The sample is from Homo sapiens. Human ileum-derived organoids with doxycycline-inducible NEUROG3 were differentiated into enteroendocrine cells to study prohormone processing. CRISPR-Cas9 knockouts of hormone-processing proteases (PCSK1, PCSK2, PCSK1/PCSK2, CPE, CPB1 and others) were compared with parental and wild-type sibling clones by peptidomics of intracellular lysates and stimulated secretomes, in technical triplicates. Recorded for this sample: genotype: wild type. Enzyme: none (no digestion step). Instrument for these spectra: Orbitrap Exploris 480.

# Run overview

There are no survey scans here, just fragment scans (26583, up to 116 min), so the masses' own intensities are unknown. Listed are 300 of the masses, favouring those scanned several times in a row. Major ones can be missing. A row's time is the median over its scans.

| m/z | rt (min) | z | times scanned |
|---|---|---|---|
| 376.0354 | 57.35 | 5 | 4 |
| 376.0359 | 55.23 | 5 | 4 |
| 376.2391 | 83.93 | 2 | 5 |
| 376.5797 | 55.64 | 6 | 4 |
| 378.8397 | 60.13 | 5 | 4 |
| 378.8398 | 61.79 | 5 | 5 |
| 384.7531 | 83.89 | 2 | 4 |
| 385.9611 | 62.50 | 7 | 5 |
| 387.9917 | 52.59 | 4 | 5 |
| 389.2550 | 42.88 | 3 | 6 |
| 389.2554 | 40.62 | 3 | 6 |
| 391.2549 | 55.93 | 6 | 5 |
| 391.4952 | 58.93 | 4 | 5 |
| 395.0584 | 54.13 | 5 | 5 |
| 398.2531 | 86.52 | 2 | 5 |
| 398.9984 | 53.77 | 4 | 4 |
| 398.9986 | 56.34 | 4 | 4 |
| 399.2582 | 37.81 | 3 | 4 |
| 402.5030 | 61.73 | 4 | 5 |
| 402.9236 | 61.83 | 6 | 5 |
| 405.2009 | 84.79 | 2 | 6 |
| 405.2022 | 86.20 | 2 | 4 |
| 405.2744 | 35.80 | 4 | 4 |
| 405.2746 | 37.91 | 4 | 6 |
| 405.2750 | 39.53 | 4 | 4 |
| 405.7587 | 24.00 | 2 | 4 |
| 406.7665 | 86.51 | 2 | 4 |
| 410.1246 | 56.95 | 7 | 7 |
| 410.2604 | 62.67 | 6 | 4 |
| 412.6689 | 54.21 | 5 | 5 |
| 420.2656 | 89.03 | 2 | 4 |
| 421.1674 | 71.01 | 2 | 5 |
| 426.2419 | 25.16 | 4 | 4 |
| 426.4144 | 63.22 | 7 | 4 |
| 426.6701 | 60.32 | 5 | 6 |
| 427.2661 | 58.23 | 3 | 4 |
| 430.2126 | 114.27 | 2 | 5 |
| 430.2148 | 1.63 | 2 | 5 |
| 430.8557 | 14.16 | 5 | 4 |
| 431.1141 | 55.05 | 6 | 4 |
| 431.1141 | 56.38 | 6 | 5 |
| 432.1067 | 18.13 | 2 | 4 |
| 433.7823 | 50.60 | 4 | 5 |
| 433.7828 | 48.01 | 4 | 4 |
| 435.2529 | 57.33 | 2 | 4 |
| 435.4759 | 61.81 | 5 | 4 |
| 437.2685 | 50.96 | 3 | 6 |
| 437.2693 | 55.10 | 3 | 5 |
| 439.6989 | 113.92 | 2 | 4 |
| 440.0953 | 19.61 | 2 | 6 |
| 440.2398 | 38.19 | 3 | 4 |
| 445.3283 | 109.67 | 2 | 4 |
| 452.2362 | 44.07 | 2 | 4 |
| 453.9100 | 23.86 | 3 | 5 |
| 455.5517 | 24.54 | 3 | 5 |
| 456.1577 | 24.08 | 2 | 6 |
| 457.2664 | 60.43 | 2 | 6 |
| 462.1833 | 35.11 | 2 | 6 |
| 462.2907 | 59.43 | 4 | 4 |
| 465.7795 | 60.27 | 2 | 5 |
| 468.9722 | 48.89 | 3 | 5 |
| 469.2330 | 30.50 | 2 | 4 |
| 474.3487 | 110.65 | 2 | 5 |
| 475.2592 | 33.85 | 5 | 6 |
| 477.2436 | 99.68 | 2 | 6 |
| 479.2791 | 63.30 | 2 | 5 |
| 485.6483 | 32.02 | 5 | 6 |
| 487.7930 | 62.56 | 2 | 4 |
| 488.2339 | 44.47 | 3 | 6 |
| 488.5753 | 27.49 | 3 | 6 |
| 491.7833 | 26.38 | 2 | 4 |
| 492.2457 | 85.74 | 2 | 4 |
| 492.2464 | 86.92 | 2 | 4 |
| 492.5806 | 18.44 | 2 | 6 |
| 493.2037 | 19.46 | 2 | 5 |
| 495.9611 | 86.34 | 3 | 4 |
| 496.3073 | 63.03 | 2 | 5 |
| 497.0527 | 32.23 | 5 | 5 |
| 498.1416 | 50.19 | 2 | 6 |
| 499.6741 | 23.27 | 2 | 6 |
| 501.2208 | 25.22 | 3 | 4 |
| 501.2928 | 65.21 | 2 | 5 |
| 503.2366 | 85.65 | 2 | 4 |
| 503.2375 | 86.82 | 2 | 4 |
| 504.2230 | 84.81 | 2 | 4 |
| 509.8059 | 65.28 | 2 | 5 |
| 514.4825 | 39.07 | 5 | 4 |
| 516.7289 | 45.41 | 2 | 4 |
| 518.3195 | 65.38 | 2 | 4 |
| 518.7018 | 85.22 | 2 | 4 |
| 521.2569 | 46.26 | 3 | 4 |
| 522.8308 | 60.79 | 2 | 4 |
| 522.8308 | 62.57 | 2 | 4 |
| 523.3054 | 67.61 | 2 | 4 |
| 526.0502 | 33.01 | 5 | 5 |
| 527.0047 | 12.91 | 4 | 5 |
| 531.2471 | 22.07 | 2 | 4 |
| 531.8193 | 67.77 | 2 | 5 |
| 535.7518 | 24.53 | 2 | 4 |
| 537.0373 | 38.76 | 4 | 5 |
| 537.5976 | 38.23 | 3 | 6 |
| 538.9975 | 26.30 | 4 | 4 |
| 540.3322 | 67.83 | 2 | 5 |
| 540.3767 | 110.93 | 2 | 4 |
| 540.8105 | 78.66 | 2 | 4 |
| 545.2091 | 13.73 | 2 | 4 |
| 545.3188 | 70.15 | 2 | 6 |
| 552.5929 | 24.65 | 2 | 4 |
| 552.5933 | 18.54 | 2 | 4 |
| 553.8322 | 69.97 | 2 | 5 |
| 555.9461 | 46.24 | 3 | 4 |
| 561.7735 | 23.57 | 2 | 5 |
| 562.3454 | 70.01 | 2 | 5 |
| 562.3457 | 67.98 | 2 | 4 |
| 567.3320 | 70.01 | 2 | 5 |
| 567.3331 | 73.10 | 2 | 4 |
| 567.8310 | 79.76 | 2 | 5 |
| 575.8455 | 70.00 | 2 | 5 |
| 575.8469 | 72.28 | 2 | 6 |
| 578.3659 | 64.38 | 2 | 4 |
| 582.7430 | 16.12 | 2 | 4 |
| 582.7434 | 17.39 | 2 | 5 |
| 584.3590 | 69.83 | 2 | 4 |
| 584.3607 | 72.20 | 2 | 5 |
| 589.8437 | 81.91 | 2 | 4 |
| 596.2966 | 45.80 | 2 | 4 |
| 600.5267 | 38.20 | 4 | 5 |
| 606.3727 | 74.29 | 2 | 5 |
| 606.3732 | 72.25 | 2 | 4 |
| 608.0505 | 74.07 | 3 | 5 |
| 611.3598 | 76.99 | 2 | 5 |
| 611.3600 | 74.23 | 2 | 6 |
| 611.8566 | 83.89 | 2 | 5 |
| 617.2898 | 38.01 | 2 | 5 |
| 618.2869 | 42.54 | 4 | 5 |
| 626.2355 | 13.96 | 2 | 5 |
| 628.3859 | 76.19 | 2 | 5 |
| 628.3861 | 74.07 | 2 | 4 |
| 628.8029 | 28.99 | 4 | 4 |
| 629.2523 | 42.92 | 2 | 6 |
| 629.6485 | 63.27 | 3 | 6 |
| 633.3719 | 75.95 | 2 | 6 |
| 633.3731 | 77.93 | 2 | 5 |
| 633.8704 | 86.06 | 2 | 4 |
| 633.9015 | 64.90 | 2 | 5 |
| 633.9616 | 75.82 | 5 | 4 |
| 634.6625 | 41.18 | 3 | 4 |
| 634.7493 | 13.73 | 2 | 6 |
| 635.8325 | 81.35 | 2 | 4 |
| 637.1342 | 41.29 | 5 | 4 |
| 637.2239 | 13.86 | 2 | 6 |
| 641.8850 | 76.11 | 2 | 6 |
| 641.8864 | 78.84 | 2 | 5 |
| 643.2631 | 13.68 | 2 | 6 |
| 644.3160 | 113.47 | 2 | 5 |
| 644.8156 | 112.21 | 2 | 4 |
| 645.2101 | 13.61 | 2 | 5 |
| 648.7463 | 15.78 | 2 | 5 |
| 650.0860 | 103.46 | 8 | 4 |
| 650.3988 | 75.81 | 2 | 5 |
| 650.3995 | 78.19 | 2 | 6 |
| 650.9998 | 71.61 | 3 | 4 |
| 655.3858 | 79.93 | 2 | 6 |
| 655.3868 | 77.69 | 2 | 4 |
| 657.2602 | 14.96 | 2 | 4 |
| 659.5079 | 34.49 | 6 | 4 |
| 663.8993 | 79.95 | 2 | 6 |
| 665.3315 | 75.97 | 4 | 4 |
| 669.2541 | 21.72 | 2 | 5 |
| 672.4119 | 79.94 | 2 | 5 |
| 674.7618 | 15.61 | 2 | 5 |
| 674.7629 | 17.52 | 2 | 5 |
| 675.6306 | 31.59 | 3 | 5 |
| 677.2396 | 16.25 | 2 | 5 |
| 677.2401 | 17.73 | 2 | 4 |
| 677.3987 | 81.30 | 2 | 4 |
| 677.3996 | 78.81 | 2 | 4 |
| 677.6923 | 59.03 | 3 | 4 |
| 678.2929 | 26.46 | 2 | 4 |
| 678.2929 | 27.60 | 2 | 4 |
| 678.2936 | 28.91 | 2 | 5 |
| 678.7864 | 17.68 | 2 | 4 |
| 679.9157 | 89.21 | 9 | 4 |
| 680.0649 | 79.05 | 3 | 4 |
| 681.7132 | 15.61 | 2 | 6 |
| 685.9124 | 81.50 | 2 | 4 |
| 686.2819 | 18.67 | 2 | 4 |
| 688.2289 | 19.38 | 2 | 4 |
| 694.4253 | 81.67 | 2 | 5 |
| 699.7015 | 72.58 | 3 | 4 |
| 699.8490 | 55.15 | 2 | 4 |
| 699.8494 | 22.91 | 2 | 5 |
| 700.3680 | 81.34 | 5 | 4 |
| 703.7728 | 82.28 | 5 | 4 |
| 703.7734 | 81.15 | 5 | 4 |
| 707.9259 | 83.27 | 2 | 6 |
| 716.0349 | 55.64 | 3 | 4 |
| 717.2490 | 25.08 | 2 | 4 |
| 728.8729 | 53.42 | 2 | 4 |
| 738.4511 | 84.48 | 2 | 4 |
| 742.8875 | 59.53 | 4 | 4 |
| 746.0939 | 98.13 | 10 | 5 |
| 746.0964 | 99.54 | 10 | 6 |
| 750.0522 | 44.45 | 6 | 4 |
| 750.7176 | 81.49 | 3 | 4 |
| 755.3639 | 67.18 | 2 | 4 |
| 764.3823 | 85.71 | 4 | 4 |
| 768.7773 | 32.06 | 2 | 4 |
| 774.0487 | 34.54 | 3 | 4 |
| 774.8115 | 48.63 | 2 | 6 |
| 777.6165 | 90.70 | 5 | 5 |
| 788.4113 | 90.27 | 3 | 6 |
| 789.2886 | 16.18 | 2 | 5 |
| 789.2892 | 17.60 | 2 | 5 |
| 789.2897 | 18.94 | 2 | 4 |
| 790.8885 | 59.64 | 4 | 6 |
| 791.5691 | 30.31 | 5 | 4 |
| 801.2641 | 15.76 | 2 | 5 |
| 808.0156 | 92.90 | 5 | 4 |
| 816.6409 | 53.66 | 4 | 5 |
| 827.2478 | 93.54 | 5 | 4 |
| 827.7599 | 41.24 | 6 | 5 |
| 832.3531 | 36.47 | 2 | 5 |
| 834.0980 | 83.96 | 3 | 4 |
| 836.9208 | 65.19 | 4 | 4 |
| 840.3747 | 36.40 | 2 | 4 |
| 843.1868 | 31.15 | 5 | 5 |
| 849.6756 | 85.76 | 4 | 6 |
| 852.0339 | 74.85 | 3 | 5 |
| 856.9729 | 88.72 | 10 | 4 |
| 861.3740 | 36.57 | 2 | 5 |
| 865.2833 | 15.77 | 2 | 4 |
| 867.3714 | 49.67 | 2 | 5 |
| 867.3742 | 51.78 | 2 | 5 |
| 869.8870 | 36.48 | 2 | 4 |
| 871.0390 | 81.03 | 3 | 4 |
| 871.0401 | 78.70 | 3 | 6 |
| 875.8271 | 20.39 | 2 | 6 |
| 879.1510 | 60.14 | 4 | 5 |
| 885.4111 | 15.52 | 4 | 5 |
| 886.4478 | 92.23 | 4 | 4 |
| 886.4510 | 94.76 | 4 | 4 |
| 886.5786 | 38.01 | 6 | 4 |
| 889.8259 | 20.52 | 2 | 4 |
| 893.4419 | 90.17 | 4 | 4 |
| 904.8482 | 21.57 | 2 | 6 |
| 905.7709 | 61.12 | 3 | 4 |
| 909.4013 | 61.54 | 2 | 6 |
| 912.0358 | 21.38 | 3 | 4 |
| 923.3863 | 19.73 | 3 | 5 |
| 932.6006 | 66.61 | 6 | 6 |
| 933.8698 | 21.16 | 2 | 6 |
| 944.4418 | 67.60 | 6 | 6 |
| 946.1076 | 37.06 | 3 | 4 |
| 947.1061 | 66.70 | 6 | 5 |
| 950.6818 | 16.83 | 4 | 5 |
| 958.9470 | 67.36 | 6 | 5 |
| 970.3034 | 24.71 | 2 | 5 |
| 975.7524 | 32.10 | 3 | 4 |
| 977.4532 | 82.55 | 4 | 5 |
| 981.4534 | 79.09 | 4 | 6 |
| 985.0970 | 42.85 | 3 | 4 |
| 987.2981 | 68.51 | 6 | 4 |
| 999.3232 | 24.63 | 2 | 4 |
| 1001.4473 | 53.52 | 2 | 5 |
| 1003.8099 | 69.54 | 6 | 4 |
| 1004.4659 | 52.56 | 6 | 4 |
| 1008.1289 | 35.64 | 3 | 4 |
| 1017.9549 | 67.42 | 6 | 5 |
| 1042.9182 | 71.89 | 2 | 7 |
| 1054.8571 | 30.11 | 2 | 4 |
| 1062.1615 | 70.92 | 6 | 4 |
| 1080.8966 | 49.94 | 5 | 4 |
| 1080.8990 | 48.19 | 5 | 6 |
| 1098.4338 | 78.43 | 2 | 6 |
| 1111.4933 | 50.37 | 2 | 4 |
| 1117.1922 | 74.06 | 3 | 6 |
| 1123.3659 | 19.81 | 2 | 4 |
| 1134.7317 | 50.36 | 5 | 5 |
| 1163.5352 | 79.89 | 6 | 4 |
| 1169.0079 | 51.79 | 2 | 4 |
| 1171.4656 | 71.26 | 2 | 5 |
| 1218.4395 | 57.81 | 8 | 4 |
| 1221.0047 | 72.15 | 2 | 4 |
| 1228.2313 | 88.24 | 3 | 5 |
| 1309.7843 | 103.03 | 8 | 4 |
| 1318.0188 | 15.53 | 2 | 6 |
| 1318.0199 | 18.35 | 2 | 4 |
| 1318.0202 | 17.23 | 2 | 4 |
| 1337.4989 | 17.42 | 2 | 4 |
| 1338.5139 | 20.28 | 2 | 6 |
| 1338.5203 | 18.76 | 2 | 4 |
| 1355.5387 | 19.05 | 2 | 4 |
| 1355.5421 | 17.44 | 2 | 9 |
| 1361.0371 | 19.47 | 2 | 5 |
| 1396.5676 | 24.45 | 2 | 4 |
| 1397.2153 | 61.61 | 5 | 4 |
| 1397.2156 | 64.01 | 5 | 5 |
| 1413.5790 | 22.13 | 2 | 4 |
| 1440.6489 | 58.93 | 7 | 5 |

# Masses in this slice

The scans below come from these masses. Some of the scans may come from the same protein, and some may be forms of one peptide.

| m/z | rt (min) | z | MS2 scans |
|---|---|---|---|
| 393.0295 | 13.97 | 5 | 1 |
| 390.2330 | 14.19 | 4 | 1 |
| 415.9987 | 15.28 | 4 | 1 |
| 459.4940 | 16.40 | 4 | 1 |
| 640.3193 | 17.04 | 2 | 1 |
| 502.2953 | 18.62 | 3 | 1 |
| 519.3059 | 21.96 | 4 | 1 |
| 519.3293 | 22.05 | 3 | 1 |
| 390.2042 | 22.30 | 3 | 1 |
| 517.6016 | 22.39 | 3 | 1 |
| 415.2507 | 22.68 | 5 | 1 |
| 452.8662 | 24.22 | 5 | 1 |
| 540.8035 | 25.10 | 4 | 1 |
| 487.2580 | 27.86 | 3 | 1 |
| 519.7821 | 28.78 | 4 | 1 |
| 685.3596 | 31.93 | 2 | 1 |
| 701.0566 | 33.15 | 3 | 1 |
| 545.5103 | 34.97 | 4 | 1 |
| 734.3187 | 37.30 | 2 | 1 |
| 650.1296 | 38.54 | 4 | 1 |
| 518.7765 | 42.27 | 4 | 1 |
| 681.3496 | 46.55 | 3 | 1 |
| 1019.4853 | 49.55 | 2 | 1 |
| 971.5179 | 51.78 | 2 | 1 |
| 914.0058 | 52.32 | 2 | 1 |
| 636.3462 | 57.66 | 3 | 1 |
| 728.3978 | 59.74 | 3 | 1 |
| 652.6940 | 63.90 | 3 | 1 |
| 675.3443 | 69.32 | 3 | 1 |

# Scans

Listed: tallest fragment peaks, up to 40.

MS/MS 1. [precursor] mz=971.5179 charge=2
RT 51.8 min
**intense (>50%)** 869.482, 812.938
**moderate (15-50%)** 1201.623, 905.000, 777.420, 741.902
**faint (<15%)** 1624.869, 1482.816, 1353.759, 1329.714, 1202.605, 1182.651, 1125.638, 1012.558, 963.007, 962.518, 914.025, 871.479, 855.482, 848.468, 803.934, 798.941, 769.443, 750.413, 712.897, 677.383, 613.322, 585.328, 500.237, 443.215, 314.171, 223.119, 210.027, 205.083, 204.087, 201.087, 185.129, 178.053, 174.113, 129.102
Likeliest peptide: AEIEGLKGQRASLEAAIAD (prob. 0.99)
Fragment matches: 812.94: b16^2, 869.48: b17^2, 905.00: b18^2, 777.42: b15^2, 1201.62: y12, 741.90: b14^2, 712.90: y14-H2O^2, 962.52: prec-H2O^2, 201.09: b2, 963.01: prec-NH3^2, 1329.71: y13, 500.24: b5, 314.17: b3, 613.32: b6, 585.33: a6, 803.93: b16-H2O^2, 750.41: y15^2, 871.48: y17^2, 1624.87: b16, 1353.76: b13, 443.22: b4, 677.38: b13^2, 185.13: int AI, 205.08: y2

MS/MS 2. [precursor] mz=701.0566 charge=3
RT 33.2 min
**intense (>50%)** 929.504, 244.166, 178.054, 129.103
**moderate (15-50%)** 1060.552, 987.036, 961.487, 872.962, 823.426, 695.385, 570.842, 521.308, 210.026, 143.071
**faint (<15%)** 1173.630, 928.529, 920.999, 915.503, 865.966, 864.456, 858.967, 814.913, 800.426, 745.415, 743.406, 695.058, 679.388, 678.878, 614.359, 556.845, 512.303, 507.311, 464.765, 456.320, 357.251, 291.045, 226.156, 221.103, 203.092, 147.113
Likeliest peptide: KIETRDGKLVSESSDVLPK (prob. 0.99)
Fragment matches: 244.17: y2, 929.50: b17^2, 129.10: y1-H2O, 961.49: y9, 570.84: b10^2, 695.39: prec-NH3^3, 823.43: b15^2, 872.96: b16^2, 521.31: b9^2, 987.04: y18^2, 1060.55: y10, 226.16: y2-H2O, 745.42: y7, 464.77: b8^2, 695.06: prec-H2O^3, 678.88: b12^2, 456.32: y4, 743.41: b6, 512.30: b9-H2O^2, 614.36: b11^2, 921.00: b17-NH3^2, 147.11: y1, 864.46: b16-NH3^2, 357.25: y3, 928.53: b8, 865.97: y16^2, 800.43: b7, 814.91: b15-NH3^2, 1173.63: y11

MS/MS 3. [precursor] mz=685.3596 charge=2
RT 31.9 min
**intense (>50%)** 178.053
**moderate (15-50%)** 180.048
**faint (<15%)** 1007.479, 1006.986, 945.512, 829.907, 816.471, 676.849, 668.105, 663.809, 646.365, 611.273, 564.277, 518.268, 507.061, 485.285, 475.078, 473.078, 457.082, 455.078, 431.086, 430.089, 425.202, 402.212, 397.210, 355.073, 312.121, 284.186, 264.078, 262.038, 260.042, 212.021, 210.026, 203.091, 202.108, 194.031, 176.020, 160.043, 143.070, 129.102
Likeliest peptide: [Gln->pyro-Glu]-QAEIEGLKGQRAS (prob. 0.90)
Fragment matches: 518.27: y5, 816.47: y8, 945.51: y9, 646.37: y6, 676.85: prec-NH3^2, 397.21: a4, 425.20: b4, 611.27: b6, 312.12: b3

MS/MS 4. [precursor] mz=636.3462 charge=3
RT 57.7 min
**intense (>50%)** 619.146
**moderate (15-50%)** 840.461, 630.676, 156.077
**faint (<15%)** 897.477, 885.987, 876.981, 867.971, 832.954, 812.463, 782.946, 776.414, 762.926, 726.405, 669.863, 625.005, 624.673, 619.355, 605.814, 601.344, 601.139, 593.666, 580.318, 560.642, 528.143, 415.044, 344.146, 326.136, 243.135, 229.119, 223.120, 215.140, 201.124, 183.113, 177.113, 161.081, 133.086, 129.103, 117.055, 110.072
Likeliest peptide: IEIATYRKLLEGEESR (prob. 0.60); or something unlisted (prob. 0.40)
Fragment matches: 630.68: prec-NH3^3, 832.95: y14^2, 776.41: y13^2, 243.14: b2, 897.48: y15^2, 215.14: a2

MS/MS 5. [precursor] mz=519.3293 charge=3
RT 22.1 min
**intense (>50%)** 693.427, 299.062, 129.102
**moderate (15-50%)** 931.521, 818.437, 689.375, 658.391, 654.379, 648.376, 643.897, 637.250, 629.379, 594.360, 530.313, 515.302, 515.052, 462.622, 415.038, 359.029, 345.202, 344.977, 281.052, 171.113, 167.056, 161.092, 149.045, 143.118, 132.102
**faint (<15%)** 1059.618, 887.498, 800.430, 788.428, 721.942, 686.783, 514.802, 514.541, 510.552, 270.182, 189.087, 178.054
Likeliest peptide: AVVVKKIETRDGKL (prob. 0.90)
Fragment matches: 693.43: y12^2, 143.12: a2, 594.36: y10^2, 643.90: y11^2, 530.31: y9^2, 345.20: y6^2, 931.52: y8, 171.11: b2, 818.44: y7, 462.62: y12^3, 132.10: y1, 1059.62: y9, 270.18: b3, 800.43: y7-H2O

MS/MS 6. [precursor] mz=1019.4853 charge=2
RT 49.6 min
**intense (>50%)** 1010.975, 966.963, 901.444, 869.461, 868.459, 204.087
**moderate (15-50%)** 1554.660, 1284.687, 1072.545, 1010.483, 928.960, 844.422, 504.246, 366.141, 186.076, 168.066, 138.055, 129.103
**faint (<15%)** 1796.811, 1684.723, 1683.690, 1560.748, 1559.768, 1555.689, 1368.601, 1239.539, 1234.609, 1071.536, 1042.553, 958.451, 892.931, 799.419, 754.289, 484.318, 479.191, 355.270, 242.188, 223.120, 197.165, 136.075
Likeliest peptide: KLLEGEESRLESGMQNMS (prob. 0.99)
Fragment matches: 1010.98: prec-NH3^2, 966.96: b17^2, 901.44: b16^2, 1010.48: prec-H2O^2, 844.42: b15^2, 1554.66: y14, 1284.69: b11, 1796.81: y16, 1559.77: b14, 1683.69: y15, 1239.54: y11, 484.32: b4, 1368.60: y12, 892.93: b16-NH3^2, 355.27: b3, 958.45: b17-NH3^2, 799.42: b7, 1042.55: b9, 754.29: y7, 242.19: b2, 479.19: y4

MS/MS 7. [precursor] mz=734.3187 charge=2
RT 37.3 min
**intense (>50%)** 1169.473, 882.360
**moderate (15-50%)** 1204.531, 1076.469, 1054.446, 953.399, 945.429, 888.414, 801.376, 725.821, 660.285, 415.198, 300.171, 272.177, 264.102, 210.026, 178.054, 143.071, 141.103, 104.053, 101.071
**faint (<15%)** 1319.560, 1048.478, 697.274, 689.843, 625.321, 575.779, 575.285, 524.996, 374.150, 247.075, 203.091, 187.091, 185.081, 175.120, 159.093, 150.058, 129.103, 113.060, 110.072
Likeliest peptide: GEESRLESGMQNM (prob. 0.99)
Fragment matches: 1076.47: b10, 1204.53: b11, 801.38: b7, 264.10: y2, 104.05: Imm-M, 945.43: b9, 101.07: Imm-Q, 888.41: b8, 247.08: y2-NH3, 150.06: y1, 1048.48: a10, 374.15: y3-H2O

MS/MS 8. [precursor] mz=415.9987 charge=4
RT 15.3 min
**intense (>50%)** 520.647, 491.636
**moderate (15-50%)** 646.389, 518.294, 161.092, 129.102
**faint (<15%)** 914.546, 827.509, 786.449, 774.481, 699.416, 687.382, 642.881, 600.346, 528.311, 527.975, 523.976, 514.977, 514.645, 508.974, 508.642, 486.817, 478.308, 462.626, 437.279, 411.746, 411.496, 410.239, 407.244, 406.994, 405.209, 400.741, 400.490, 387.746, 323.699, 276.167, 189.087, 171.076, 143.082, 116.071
Likeliest peptide: TSSSRAVVVKKIETR (prob. 0.99)
Fragment matches: 520.65: y14^3, 491.64: y13^3, 161.09: a2, 518.29: y4, 646.39: y5, 189.09: b2, 276.17: y2, 323.70: y5^2, 774.48: y6, 405.21: y3, 411.50: prec-H2O^4, 387.75: y6^2, 462.63: y12^3, 437.28: y7^2, 411.75: prec-NH3^4, 486.82: y8^2, 171.08: b2-H2O

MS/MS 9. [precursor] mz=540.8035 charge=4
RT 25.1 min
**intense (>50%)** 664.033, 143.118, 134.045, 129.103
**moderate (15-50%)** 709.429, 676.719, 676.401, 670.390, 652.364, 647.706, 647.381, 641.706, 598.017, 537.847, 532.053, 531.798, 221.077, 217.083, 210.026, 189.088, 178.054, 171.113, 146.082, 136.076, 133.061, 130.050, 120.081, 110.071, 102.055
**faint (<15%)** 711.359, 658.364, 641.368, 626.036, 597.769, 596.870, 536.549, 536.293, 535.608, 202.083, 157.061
Likeliest peptide: AVVVKKIETRDGKLVSESSD (prob. 0.60); or something unlisted (prob. 0.40)
Fragment matches: 134.05: y1, 143.12: a2, 664.03: y18^3, 221.08: y2, 171.11: b2, 647.38: b18^3, 102.06: Imm-E, 536.55: prec-NH3^4

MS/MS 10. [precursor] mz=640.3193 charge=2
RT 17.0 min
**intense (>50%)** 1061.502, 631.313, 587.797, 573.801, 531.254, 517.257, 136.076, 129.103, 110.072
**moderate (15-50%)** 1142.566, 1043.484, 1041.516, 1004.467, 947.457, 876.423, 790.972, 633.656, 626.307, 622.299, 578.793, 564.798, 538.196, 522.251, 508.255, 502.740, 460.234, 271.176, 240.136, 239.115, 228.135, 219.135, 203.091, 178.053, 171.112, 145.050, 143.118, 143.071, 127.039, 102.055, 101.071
Likeliest peptide: HTKTTSGYAGGLS (prob. 0.99)
Fragment matches: 531.25: b11^2, 1061.50: b11, 631.31: prec-H2O^2, 587.80: b12^2, 110.07: Imm-H, 136.08: Imm-Y, 578.79: b12-H2O^2, 876.42: b8, 522.25: b11-H2O^2, 947.46: b9, 228.14: int GGL, 239.12: b2, 219.14: y2, 1041.52: y11, 502.74: b10^2, 143.12: int GL-CO, 1142.57: y12, 171.11: int GL, 1043.48: b11-H2O, 1004.47: b10

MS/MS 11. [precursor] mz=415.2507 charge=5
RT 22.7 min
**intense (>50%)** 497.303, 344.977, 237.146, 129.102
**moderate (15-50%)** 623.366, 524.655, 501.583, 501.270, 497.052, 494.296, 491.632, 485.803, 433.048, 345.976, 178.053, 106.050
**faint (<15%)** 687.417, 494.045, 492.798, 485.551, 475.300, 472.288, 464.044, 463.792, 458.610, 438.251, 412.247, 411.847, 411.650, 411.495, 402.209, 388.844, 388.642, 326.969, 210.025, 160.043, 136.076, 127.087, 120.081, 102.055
Likeliest peptide: SSRAVVVKKIETRDGKLVS (prob. 0.90)
Fragment matches: 524.66: y14^3, 491.63: y13^3, 623.37: y11^2, 106.05: y1, 402.21: b4, 411.85: prec-NH3^5, 102.06: Imm-E, 687.42: y12^2, 458.61: y12^3, 438.25: y8^2, 411.65: prec-H2O^5

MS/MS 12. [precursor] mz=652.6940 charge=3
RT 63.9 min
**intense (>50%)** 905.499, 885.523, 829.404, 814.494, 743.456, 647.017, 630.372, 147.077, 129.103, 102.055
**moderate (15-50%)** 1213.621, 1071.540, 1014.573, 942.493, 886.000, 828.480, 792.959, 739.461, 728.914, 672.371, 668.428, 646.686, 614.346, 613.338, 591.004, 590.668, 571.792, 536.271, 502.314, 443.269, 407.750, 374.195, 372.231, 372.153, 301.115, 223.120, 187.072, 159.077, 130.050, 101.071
Likeliest peptide: DANAKLSELEAALQRAKQ (prob. 0.99)
Fragment matches: 147.08: y1, 885.52: y8, 743.46: y6, 814.49: y7, 630.37: y5, 905.50: b17^2, 647.02: prec-NH3^3, 829.40: b8, 102.06: Imm-E, 792.96: y14^2, 728.91: y13^2, 536.27: b10^2, 942.49: b9, 130.05: y1-NH3, 159.08: a2, 301.12: b3, 614.35: y17^3, 443.27: y8^2, 1014.57: y9, 613.34: b6, 187.07: b2, 372.15: b4, 828.48: y15^2, 1071.54: b10, 571.79: b11^2, 672.37: y12^2, 591.00: y16^3 isotope, 407.75: y7^2, 646.69: prec-H2O^3, 590.67: y16^3, 502.31: y4, 372.23: y6^2, 1213.62: b12, 101.07: Imm-Q

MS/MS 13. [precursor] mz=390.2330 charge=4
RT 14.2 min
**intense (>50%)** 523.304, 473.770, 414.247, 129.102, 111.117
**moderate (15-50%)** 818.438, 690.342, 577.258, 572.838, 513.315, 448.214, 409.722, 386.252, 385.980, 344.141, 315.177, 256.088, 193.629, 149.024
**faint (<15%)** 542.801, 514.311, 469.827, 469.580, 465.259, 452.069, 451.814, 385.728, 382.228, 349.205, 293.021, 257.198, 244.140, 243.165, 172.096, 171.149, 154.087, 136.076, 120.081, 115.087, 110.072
Likeliest peptide: SRAVVVKKIETRDG (prob. 0.99)
Fragment matches: 414.25: b4, 523.30: y9^2, 473.77: y8^2, 818.44: y7, 315.18: b3, 690.34: y6, 513.32: b5, 572.84: y10^2, 448.21: y4, 409.72: y7^2, 386.25: a4, 577.26: y5, 385.98: prec-NH3^4, 382.23: y10^3, 385.73: prec-H2O^4, 349.21: y9^3, 244.14: b2, 257.20: int KK, 465.26: y8-NH3^2

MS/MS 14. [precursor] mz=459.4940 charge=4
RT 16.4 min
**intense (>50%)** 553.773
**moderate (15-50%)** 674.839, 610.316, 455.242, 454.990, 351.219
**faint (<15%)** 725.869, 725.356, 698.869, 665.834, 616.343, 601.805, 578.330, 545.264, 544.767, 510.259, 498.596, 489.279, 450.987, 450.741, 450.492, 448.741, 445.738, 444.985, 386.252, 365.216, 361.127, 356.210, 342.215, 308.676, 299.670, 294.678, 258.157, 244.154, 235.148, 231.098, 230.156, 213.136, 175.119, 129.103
Likeliest peptide: RTKTEISEMNRNISR (prob. 0.99)
Fragment matches: 553.77: y9^2, 610.32: y10^2, 455.24: prec-NH3^4, 454.99: prec-H2O^4, 674.84: y11^2, 510.26: y8^2, 386.25: b3, 616.34: b5, 445.74: y7^2, 308.68: b5^2, 299.67: b5-H2O^2, 365.22: b6^2, 545.26: y9-NH3^2, 175.12: y1, 544.77: y9-H2O^2, 258.16: b2, 725.36: y12^2, 244.15: b4^2, 665.83: y11-H2O^2, 489.28: y4, 235.15: b4-H2O^2, 356.21: b6-H2O^2, 231.10: int TE, 601.81: y10-NH3^2

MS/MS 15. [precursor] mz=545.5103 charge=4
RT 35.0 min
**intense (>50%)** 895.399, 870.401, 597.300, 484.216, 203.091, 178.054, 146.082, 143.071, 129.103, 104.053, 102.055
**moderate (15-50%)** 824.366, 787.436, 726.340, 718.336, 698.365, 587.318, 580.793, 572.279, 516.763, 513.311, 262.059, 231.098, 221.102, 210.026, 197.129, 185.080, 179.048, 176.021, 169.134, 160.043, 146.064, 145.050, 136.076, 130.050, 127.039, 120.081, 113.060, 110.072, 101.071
Likeliest peptide: EESRLESGMQNMSIHTKTT (prob. 0.90)
Fragment matches: 102.06: a1, 104.05: Imm-M, 484.22: b4-H2O, 597.30: b5-H2O, 870.40: b8-H2O, 572.28: y10-NH3^2, 726.34: b6-H2O, 110.07: Imm-H, 718.34: y13^2, 580.79: y10^2, 101.07: Imm-Q, 587.32: y5, 516.76: y9^2, 787.44: y7, 231.10: a2

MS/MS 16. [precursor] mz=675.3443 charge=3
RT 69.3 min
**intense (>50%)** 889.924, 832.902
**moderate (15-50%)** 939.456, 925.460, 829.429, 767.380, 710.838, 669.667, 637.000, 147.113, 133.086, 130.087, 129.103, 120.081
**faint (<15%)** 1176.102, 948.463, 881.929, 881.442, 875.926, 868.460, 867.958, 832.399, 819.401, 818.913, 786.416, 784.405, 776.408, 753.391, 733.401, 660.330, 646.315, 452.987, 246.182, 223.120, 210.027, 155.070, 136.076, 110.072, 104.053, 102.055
Likeliest peptide: DMARQLREYQELMNVK (prob. 0.90)
Fragment matches: 889.92: b14^2, 832.90: b13^2, 129.10: y1-H2O, 147.11: y1, 637.00: y15^3, 939.46: b15^2, 767.38: b12^2, 710.84: b11^2, 130.09: y1-NH3, 669.67: prec-NH3^3, 246.18: y2, 136.08: Imm-Y, 104.05: Imm-M, 102.06: Imm-E, 646.32: b10^2

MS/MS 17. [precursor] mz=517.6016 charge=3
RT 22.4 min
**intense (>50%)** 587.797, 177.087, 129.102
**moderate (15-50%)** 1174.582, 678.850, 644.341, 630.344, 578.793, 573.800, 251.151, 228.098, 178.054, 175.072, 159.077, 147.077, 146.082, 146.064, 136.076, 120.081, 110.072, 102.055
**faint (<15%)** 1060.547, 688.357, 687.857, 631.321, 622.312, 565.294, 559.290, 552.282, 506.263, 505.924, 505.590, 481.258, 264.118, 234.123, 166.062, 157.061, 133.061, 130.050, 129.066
Likeliest peptide: IHTKTTSGYAGGLSSA (prob. 0.90)
Fragment matches: 177.09: y2, 587.80: b12^2, 251.15: b2, 136.08: Imm-Y, 175.07: int SS, 578.79: b12-H2O^2, 678.85: b14-H2O^2, 1174.58: b12, 110.07: Imm-H, 644.34: b13^2, 159.08: y2-H2O, 147.08: int SS-CO, 264.12: y3, 157.06: int SS-H2O, 129.07: int AG, 559.29: b11^2, 1060.55: b10, 688.36: b14^2 isotope, 687.86: b14^2

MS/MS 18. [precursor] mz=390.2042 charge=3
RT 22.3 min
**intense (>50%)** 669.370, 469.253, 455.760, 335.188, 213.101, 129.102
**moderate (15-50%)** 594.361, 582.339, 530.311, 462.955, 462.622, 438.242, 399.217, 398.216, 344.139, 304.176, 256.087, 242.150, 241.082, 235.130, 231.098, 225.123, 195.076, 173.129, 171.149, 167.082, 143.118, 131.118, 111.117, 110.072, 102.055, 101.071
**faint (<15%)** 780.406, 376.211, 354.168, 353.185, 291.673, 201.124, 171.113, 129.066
Likeliest peptide: EELQSLAGKHG (prob. 0.99)
Fragment matches: 469.25: y5, 669.37: y7, 213.10: y2, 335.19: y7^2, 455.76: y9^2, 399.22: y8^2, 173.13: int SL-CO, 398.22: y4, 241.08: b2-H2O, 242.15: int LQ, 110.07: Imm-H, 102.06: a1, 101.07: Imm-Q, 304.18: y9^3, 582.34: y6, 235.13: y5^2, 231.10: a2, 201.12: int SL, 354.17: b3-H2O, 780.41: y8-NH3, 129.07: int AG, 291.67: y6^2

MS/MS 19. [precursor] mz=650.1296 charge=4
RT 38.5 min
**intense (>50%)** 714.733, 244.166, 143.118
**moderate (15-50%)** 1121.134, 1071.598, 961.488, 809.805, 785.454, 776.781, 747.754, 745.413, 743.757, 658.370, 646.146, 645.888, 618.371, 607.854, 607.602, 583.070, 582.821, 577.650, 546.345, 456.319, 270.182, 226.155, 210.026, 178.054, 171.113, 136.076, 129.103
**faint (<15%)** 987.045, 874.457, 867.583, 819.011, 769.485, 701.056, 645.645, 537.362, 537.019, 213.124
Relative to scan 2, the neutral mass is about 496.34 Da heavier. Shared peaks include that scan's y2, y4, y7, y9 and y18^2. Moved by the same mass, divided by the ion's charge: that scan's b9^2 to 769.49 (b14^2 here), b10^2 to 819.01 (b15^2 here), b15^2 to 1071.60 (b20^2 here), b16^2 to 1121.13 (b21^2 here).
Likeliest peptide: AVVVKKIETRDGKLVSESSDVLPK (prob. 0.99)
Fragment matches: 244.17: y2, 714.73: b20^3, 143.12: a2, 129.10: y1-H2O, 607.60: y22^4, 607.85: y22^4 isotope, 171.11: b2, 809.81: y22^3, 961.49: y9, 776.78: y21^3, 745.41: y7, 577.65: y16^3, 743.76: y20^3, 546.35: b15^3, 747.75: b21^3, 270.18: b3, 785.45: b22^3, 1071.60: b20^2, 618.37: b17^3, 226.16: y2-H2O, 1121.13: b21^2, 456.32: y4, 874.46: y8, 701.06: y19^3, 769.49: b14^2, 987.05: y18^2, 867.58: b8, 819.01: b15^2

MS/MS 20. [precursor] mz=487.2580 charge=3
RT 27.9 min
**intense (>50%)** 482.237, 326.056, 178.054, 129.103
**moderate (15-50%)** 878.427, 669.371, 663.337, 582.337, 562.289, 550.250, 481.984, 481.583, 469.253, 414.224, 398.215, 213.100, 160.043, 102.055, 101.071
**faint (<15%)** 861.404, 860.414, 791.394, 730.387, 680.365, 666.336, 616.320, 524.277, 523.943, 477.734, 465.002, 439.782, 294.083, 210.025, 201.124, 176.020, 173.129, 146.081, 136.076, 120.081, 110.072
Compared with scan 18, this peptide measures about 291.16 Da heavier. Shared peaks include that scan's y2, y4, y5, y6 and y7.
Likeliest peptide: KYEELQSLAGKHG (prob. 0.99)
Fragment matches: 469.25: y5, 669.37: y7, 213.10: y2, 663.34: b5, 101.07: Imm-Q, 550.25: b4, 398.22: y4, 481.58: prec-NH3^3, 878.43: b7, 102.06: Imm-E, 582.34: y6, 110.07: Imm-H, 666.34: y12^2, 791.39: b6, 136.08: Imm-Y, 860.41: b7-H2O, 861.40: b7-NH3, 730.39: prec^2

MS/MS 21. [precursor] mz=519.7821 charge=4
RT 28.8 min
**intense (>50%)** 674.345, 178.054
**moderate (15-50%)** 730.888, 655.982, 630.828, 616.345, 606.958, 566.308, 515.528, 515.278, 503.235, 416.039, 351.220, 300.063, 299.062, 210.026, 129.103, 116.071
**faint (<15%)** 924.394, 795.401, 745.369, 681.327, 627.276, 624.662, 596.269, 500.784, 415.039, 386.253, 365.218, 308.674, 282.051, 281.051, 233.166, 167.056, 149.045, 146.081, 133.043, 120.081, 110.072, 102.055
Relative to scan 14, this peptide measures about 241.15 Da heavier. The peaks in common include that scan's b3, b5, b5^2 and b6^2. Moved by the same mass, divided by the ion's charge: scan 14's y7^2 to 566.31 (y9^2 here), y8^2 to 630.83 (y10^2 here), y9^2 to 674.35 (y11^2 here), y10^2 to 730.89 (y12^2 here), y11^2 to 795.40 (y13^2 here).
Likeliest peptide: RTKTEISEMNRNISRLQ (prob. 0.90)
Fragment matches: 674.35: y11^2, 730.89: y12^2, 515.53: prec-NH3^4, 515.28: prec-H2O^4, 630.83: y10^2, 616.35: b5, 566.31: y9^2, 795.40: y13^2, 102.06: Imm-E, 365.22: b6^2, 386.25: b3, 308.67: b5^2, 500.78: y8^2

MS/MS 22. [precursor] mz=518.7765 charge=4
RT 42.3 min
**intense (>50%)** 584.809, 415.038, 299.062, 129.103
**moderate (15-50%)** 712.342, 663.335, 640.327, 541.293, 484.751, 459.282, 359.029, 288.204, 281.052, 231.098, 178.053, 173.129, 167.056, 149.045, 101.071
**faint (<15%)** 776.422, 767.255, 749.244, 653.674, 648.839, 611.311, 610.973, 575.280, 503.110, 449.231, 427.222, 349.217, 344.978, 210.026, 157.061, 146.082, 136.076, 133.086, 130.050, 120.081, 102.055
Likeliest peptide: IKYEELQSLAGKHGDDLR (prob. 0.99)
Fragment matches: 584.81: y11^2, 288.20: y2, 484.75: y9^2, 640.33: y12-NH3^2, 663.34: b5, 712.34: y6, 101.07: Imm-Q, 541.29: y10^2, 136.08: Imm-Y, 648.84: y12^2, 611.31: y16^3 isotope, 776.42: b6, 575.28: y5, 610.97: y16^3, 449.23: y8^2, 653.67: y17^3, 102.06: Imm-E

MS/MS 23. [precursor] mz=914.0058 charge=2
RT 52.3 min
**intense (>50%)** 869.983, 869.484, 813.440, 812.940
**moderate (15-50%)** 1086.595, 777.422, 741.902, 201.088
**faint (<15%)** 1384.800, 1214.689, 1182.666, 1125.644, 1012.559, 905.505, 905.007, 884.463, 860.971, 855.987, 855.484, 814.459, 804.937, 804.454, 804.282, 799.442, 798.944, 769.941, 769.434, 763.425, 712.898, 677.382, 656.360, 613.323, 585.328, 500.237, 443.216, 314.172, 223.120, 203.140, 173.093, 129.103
Relative to scan 1, the neutral mass is about 115.02 Da lighter. Recurring here: that scan's b4, b5, b6, b13^2, b14^2, b15^2, b16^2 and b17^2. Moved by the same mass: scan 1's y12 to 1086.60 (y11 here), y13 to 1214.69 (y12 here).
Likeliest peptide: AEIEGLKGQRASLEAAIA (prob. 0.99)
Fragment matches: 813.44: b16^2 isotope, 812.94: b16^2, 869.98: b17^2 isotope, 869.48: b17^2, 777.42: b15^2, 1086.60: y11, 741.90: b14^2, 201.09: b2, 613.32: b6, 1214.69: y12, 500.24: b5, 314.17: b3, 905.51: prec-H2O^2 isotope, 585.33: a6, 203.14: y2, 677.38: b13^2, 443.22: b4, 1384.80: y14, 905.01: prec-H2O^2, 656.36: y7-H2O, 860.97: b17-NH3^2, 173.09: a2

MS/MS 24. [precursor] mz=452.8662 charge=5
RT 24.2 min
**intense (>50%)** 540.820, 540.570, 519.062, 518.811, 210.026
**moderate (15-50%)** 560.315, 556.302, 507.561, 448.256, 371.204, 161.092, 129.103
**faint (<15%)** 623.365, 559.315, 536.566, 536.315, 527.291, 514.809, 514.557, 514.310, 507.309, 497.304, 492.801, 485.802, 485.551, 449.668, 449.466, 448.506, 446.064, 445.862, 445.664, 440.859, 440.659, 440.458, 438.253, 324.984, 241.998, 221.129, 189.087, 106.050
Compared with scan 11, this peptide measures about 188.08 Da heavier. The peaks in common include scan 11's y1, y8^2 and y11^2.
Likeliest peptide: TSSSRAVVVKKIETRDGKLVS (prob. 0.90)
Fragment matches: 161.09: a2, 623.37: y11^2, 449.47: prec-NH3^5, 449.67: prec-NH3^5 isotope, 189.09: b2, 438.25: y8^2, 106.05: y1, 559.32: y10^2

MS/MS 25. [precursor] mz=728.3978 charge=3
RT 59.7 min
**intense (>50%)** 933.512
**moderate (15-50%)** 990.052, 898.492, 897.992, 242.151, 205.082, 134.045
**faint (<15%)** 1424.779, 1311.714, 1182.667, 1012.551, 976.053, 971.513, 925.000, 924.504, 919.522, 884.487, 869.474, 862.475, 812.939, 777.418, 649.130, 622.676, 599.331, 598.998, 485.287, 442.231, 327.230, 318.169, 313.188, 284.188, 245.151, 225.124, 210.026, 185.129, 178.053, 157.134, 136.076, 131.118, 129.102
Compared with scan 1, the neutral mass is about 241.15 Da heavier. The peaks in common include that scan's y2. Moved by the same mass, divided by the ion's charge: scan 1's b2 to 442.23 (b4 here), b14^2 to 862.48 (b16^2 here), b15^2 to 897.99 (b17^2 here), b16^2 to 933.51 (b18^2 here), b17^2 to 990.05 (b19^2 here).
Likeliest peptide: LQAEIEGLKGQRASLEAAIAD (prob. 0.90)
Fragment matches: 933.51: b18^2, 205.08: y2, 898.49: b17^2 isotope, 990.05: b19^2, 897.99: b17^2, 242.15: b2, 134.05: y1, 971.51: y19^2, 442.23: b4, 185.13: int AI, 925.00: b18-NH3^2, 862.48: b16^2, 1311.71: y13-H2O, 1424.78: y14-H2O, 313.19: b3, 225.12: b2-NH3, 318.17: y3, 157.13: int AI-CO, 924.50: b18-H2O^2

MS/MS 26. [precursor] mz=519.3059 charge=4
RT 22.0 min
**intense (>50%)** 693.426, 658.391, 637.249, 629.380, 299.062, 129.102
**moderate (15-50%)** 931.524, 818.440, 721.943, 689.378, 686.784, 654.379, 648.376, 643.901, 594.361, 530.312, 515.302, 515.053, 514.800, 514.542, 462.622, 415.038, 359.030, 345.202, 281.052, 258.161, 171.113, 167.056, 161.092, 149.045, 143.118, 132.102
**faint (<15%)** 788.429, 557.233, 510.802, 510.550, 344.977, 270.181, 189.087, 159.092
Against scan 24, the neutral mass is about 186.10 Da lighter. The peaks in common include that scan's b2. Shifted by that mass, divided by the ion's charge: scan 24's y8^2 to 345.20 (y6^2 here), y11^2 to 530.31 (y9^2 here).
Likeliest peptide: TSSSRAVVVKKIETRDGKL (prob. 0.99)
Fragment matches: 693.43: y12^2, 629.38: y17^3, 658.39: y18^3, 143.12: int AV-CO, 594.36: y10^2, 643.90: y11^2, 462.62: y12^3, 530.31: y9^2, 345.20: y6^2, 515.30: prec-NH3^4 isotope, 171.11: int AV, 515.05: prec-NH3^4, 648.38: b18^3, 161.09: a2, 931.52: y8, 132.10: y1, 818.44: y7, 514.80: prec-H2O^4, 189.09: b2, 788.43: b8, 270.18: int AVV

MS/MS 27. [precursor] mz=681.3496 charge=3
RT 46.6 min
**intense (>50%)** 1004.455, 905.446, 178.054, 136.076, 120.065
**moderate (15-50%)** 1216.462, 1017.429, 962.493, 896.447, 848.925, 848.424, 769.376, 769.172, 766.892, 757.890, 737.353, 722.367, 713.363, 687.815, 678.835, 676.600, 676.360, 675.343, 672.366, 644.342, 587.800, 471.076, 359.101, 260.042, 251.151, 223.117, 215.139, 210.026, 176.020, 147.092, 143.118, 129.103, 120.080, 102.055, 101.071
Relative to scan 17, the neutral mass is about 491.24 Da heavier. The peaks in common include scan 17's b2, b12^2 and b13^2.
Likeliest peptide: IHTKTTSGYAGGLSSAYGGLT (prob. 0.90)
Fragment matches: 136.08: Imm-Y, 905.45: b19^2, 120.07: y1, 757.89: b16-H2O^2, 766.89: b16^2, 722.37: b15-H2O^2, 102.06: y1-H2O, 644.34: b13^2, 251.15: b2, 587.80: b12^2, 896.45: y19^2, 848.93: b17^2 isotope, 215.14: y2-H2O, 737.35: y8-H2O, 848.42: b17^2, 675.34: prec-H2O^3

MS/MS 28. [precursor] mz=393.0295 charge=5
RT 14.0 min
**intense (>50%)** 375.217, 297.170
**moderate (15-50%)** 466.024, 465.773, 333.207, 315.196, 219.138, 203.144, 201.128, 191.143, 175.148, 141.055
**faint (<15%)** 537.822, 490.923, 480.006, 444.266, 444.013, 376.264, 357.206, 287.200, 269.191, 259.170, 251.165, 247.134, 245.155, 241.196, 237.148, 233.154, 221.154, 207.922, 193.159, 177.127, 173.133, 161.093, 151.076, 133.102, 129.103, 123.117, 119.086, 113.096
Likeliest peptide: TSSSRAVVVKKIETRDGK (prob. 0.60); or something unlisted (prob. 0.40)
Fragment matches: 129.10: y1-H2O, 537.82: y9^2, 161.09: a2

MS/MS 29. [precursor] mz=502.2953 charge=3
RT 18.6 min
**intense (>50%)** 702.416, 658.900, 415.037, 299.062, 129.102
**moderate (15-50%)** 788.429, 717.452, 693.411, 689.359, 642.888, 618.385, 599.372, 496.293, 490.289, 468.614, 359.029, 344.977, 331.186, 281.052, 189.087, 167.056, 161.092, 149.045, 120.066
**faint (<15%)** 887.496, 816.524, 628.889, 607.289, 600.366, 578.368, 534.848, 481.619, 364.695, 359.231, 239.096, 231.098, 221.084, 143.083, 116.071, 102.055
Against scan 8, this peptide measures about 156.10 Da lighter. The peaks in common include scan 8's b2. Shifted by that mass, divided by the ion's charge: scan 8's y2 to 120.07 (y1 here), y5 to 490.29 (y4 here), y6 to 618.39 (y5 here), y7^2 to 359.23 (y6^2 here), y14^3 to 468.61 (y13^3 here).
Likeliest peptide: TSSSRAVVVKKIET (prob. 0.99)
Fragment matches: 658.90: y12^2, 702.42: y13^2, 161.09: a2, 693.41: b13^2, 189.09: b2, 689.36: b7, 120.07: y1, 496.29: prec-H2O^3, 490.29: y4, 717.45: y6, 618.39: y5, 788.43: b8, 468.61: y13^3, 359.23: y6^2, 628.89: b12^2, 816.52: y7, 231.10: y2-H2O, 102.06: y1-H2O, 887.50: b9

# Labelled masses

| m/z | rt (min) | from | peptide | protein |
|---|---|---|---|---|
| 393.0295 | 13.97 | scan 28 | TSSSRAVVVKKIETRDGK (uncertain) | KRT8 (or a close relative), if the peptide is right |
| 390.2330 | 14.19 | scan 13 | SRAVVVKKIETRDG | KRT8 (or a close relative) |
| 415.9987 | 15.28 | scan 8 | TSSSRAVVVKKIETR | KRT8 (or a close relative) |
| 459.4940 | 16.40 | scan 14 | RTKTEISEMNRNISR | KRT8 (or a close relative) |
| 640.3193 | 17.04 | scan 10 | HTKTTSGYAGGLS | KRT8 (or a close relative) |
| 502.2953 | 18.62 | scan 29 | TSSSRAVVVKKIET | KRT8 (or a close relative) |
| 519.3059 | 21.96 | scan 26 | TSSSRAVVVKKIETRDGKL | KRT8 (or a close relative) |
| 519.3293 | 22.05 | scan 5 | AVVVKKIETRDGKL | KRT8 (or a close relative) |
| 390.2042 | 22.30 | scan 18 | EELQSLAGKHG | KRT8 (or a close relative) |
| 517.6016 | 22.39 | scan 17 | IHTKTTSGYAGGLSSA | KRT8 (or a close relative) |
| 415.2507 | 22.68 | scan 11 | SSRAVVVKKIETRDGKLVS | KRT8 (or a close relative) |
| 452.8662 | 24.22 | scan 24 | TSSSRAVVVKKIETRDGKLVS | KRT8 (or a close relative) |
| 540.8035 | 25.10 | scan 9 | AVVVKKIETRDGKLVSESSD (uncertain) | KRT8 (or a close relative), if the peptide is right |
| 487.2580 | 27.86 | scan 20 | KYEELQSLAGKHG | KRT8 (or a close relative) |
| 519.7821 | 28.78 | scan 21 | RTKTEISEMNRNISRLQ | KRT8 (or a close relative) |
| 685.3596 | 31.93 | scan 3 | [Gln->pyro-Glu]-QAEIEGLKGQRAS | KRT8 (or a close relative) |
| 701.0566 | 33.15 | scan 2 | KIETRDGKLVSESSDVLPK | KRT8 (or a close relative) |
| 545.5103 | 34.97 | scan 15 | EESRLESGMQNMSIHTKTT | KRT8 (or a close relative) |
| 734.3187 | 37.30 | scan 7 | GEESRLESGMQNM | KRT8 (or a close relative) |
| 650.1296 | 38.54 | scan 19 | AVVVKKIETRDGKLVSESSDVLPK | KRT8 (or a close relative) |
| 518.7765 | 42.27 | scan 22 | IKYEELQSLAGKHGDDLR | KRT8 (or a close relative) |
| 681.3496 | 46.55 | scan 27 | IHTKTTSGYAGGLSSAYGGLT | KRT8 (or a close relative) |
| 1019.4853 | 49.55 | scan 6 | KLLEGEESRLESGMQNMS | KRT8 (or a close relative) |
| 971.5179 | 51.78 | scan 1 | AEIEGLKGQRASLEAAIAD | KRT8 (or a close relative) |
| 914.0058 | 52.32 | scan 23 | AEIEGLKGQRASLEAAIA | KRT8 (or a close relative) |
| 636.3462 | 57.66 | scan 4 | IEIATYRKLLEGEESR (uncertain) | KRT8 (or a close relative), if the peptide is right |
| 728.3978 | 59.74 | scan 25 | LQAEIEGLKGQRASLEAAIAD | KRT8 (or a close relative) |
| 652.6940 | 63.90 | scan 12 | DANAKLSELEAALQRAKQ | KRT8 (or a close relative) |
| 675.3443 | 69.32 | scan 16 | DMARQLREYQELMNVK | KRT8 (or a close relative) |

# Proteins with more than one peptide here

- Scans 1, 2, 3, 5, 6, 7, 8, 10, 11, 12, 13, 14, 15, 16, 17, 18, 19, 20, 21, 22, 23, 24, 25, 26, 27 and 29: 26 peptides of Keratin, type II cytoskeletal 8 (KRT8, P05787). These scans cover residues 284-337, 348-381, 393-431 and 455-483 of its 483 residues. Scans 4, 9 and 28 may belong here too.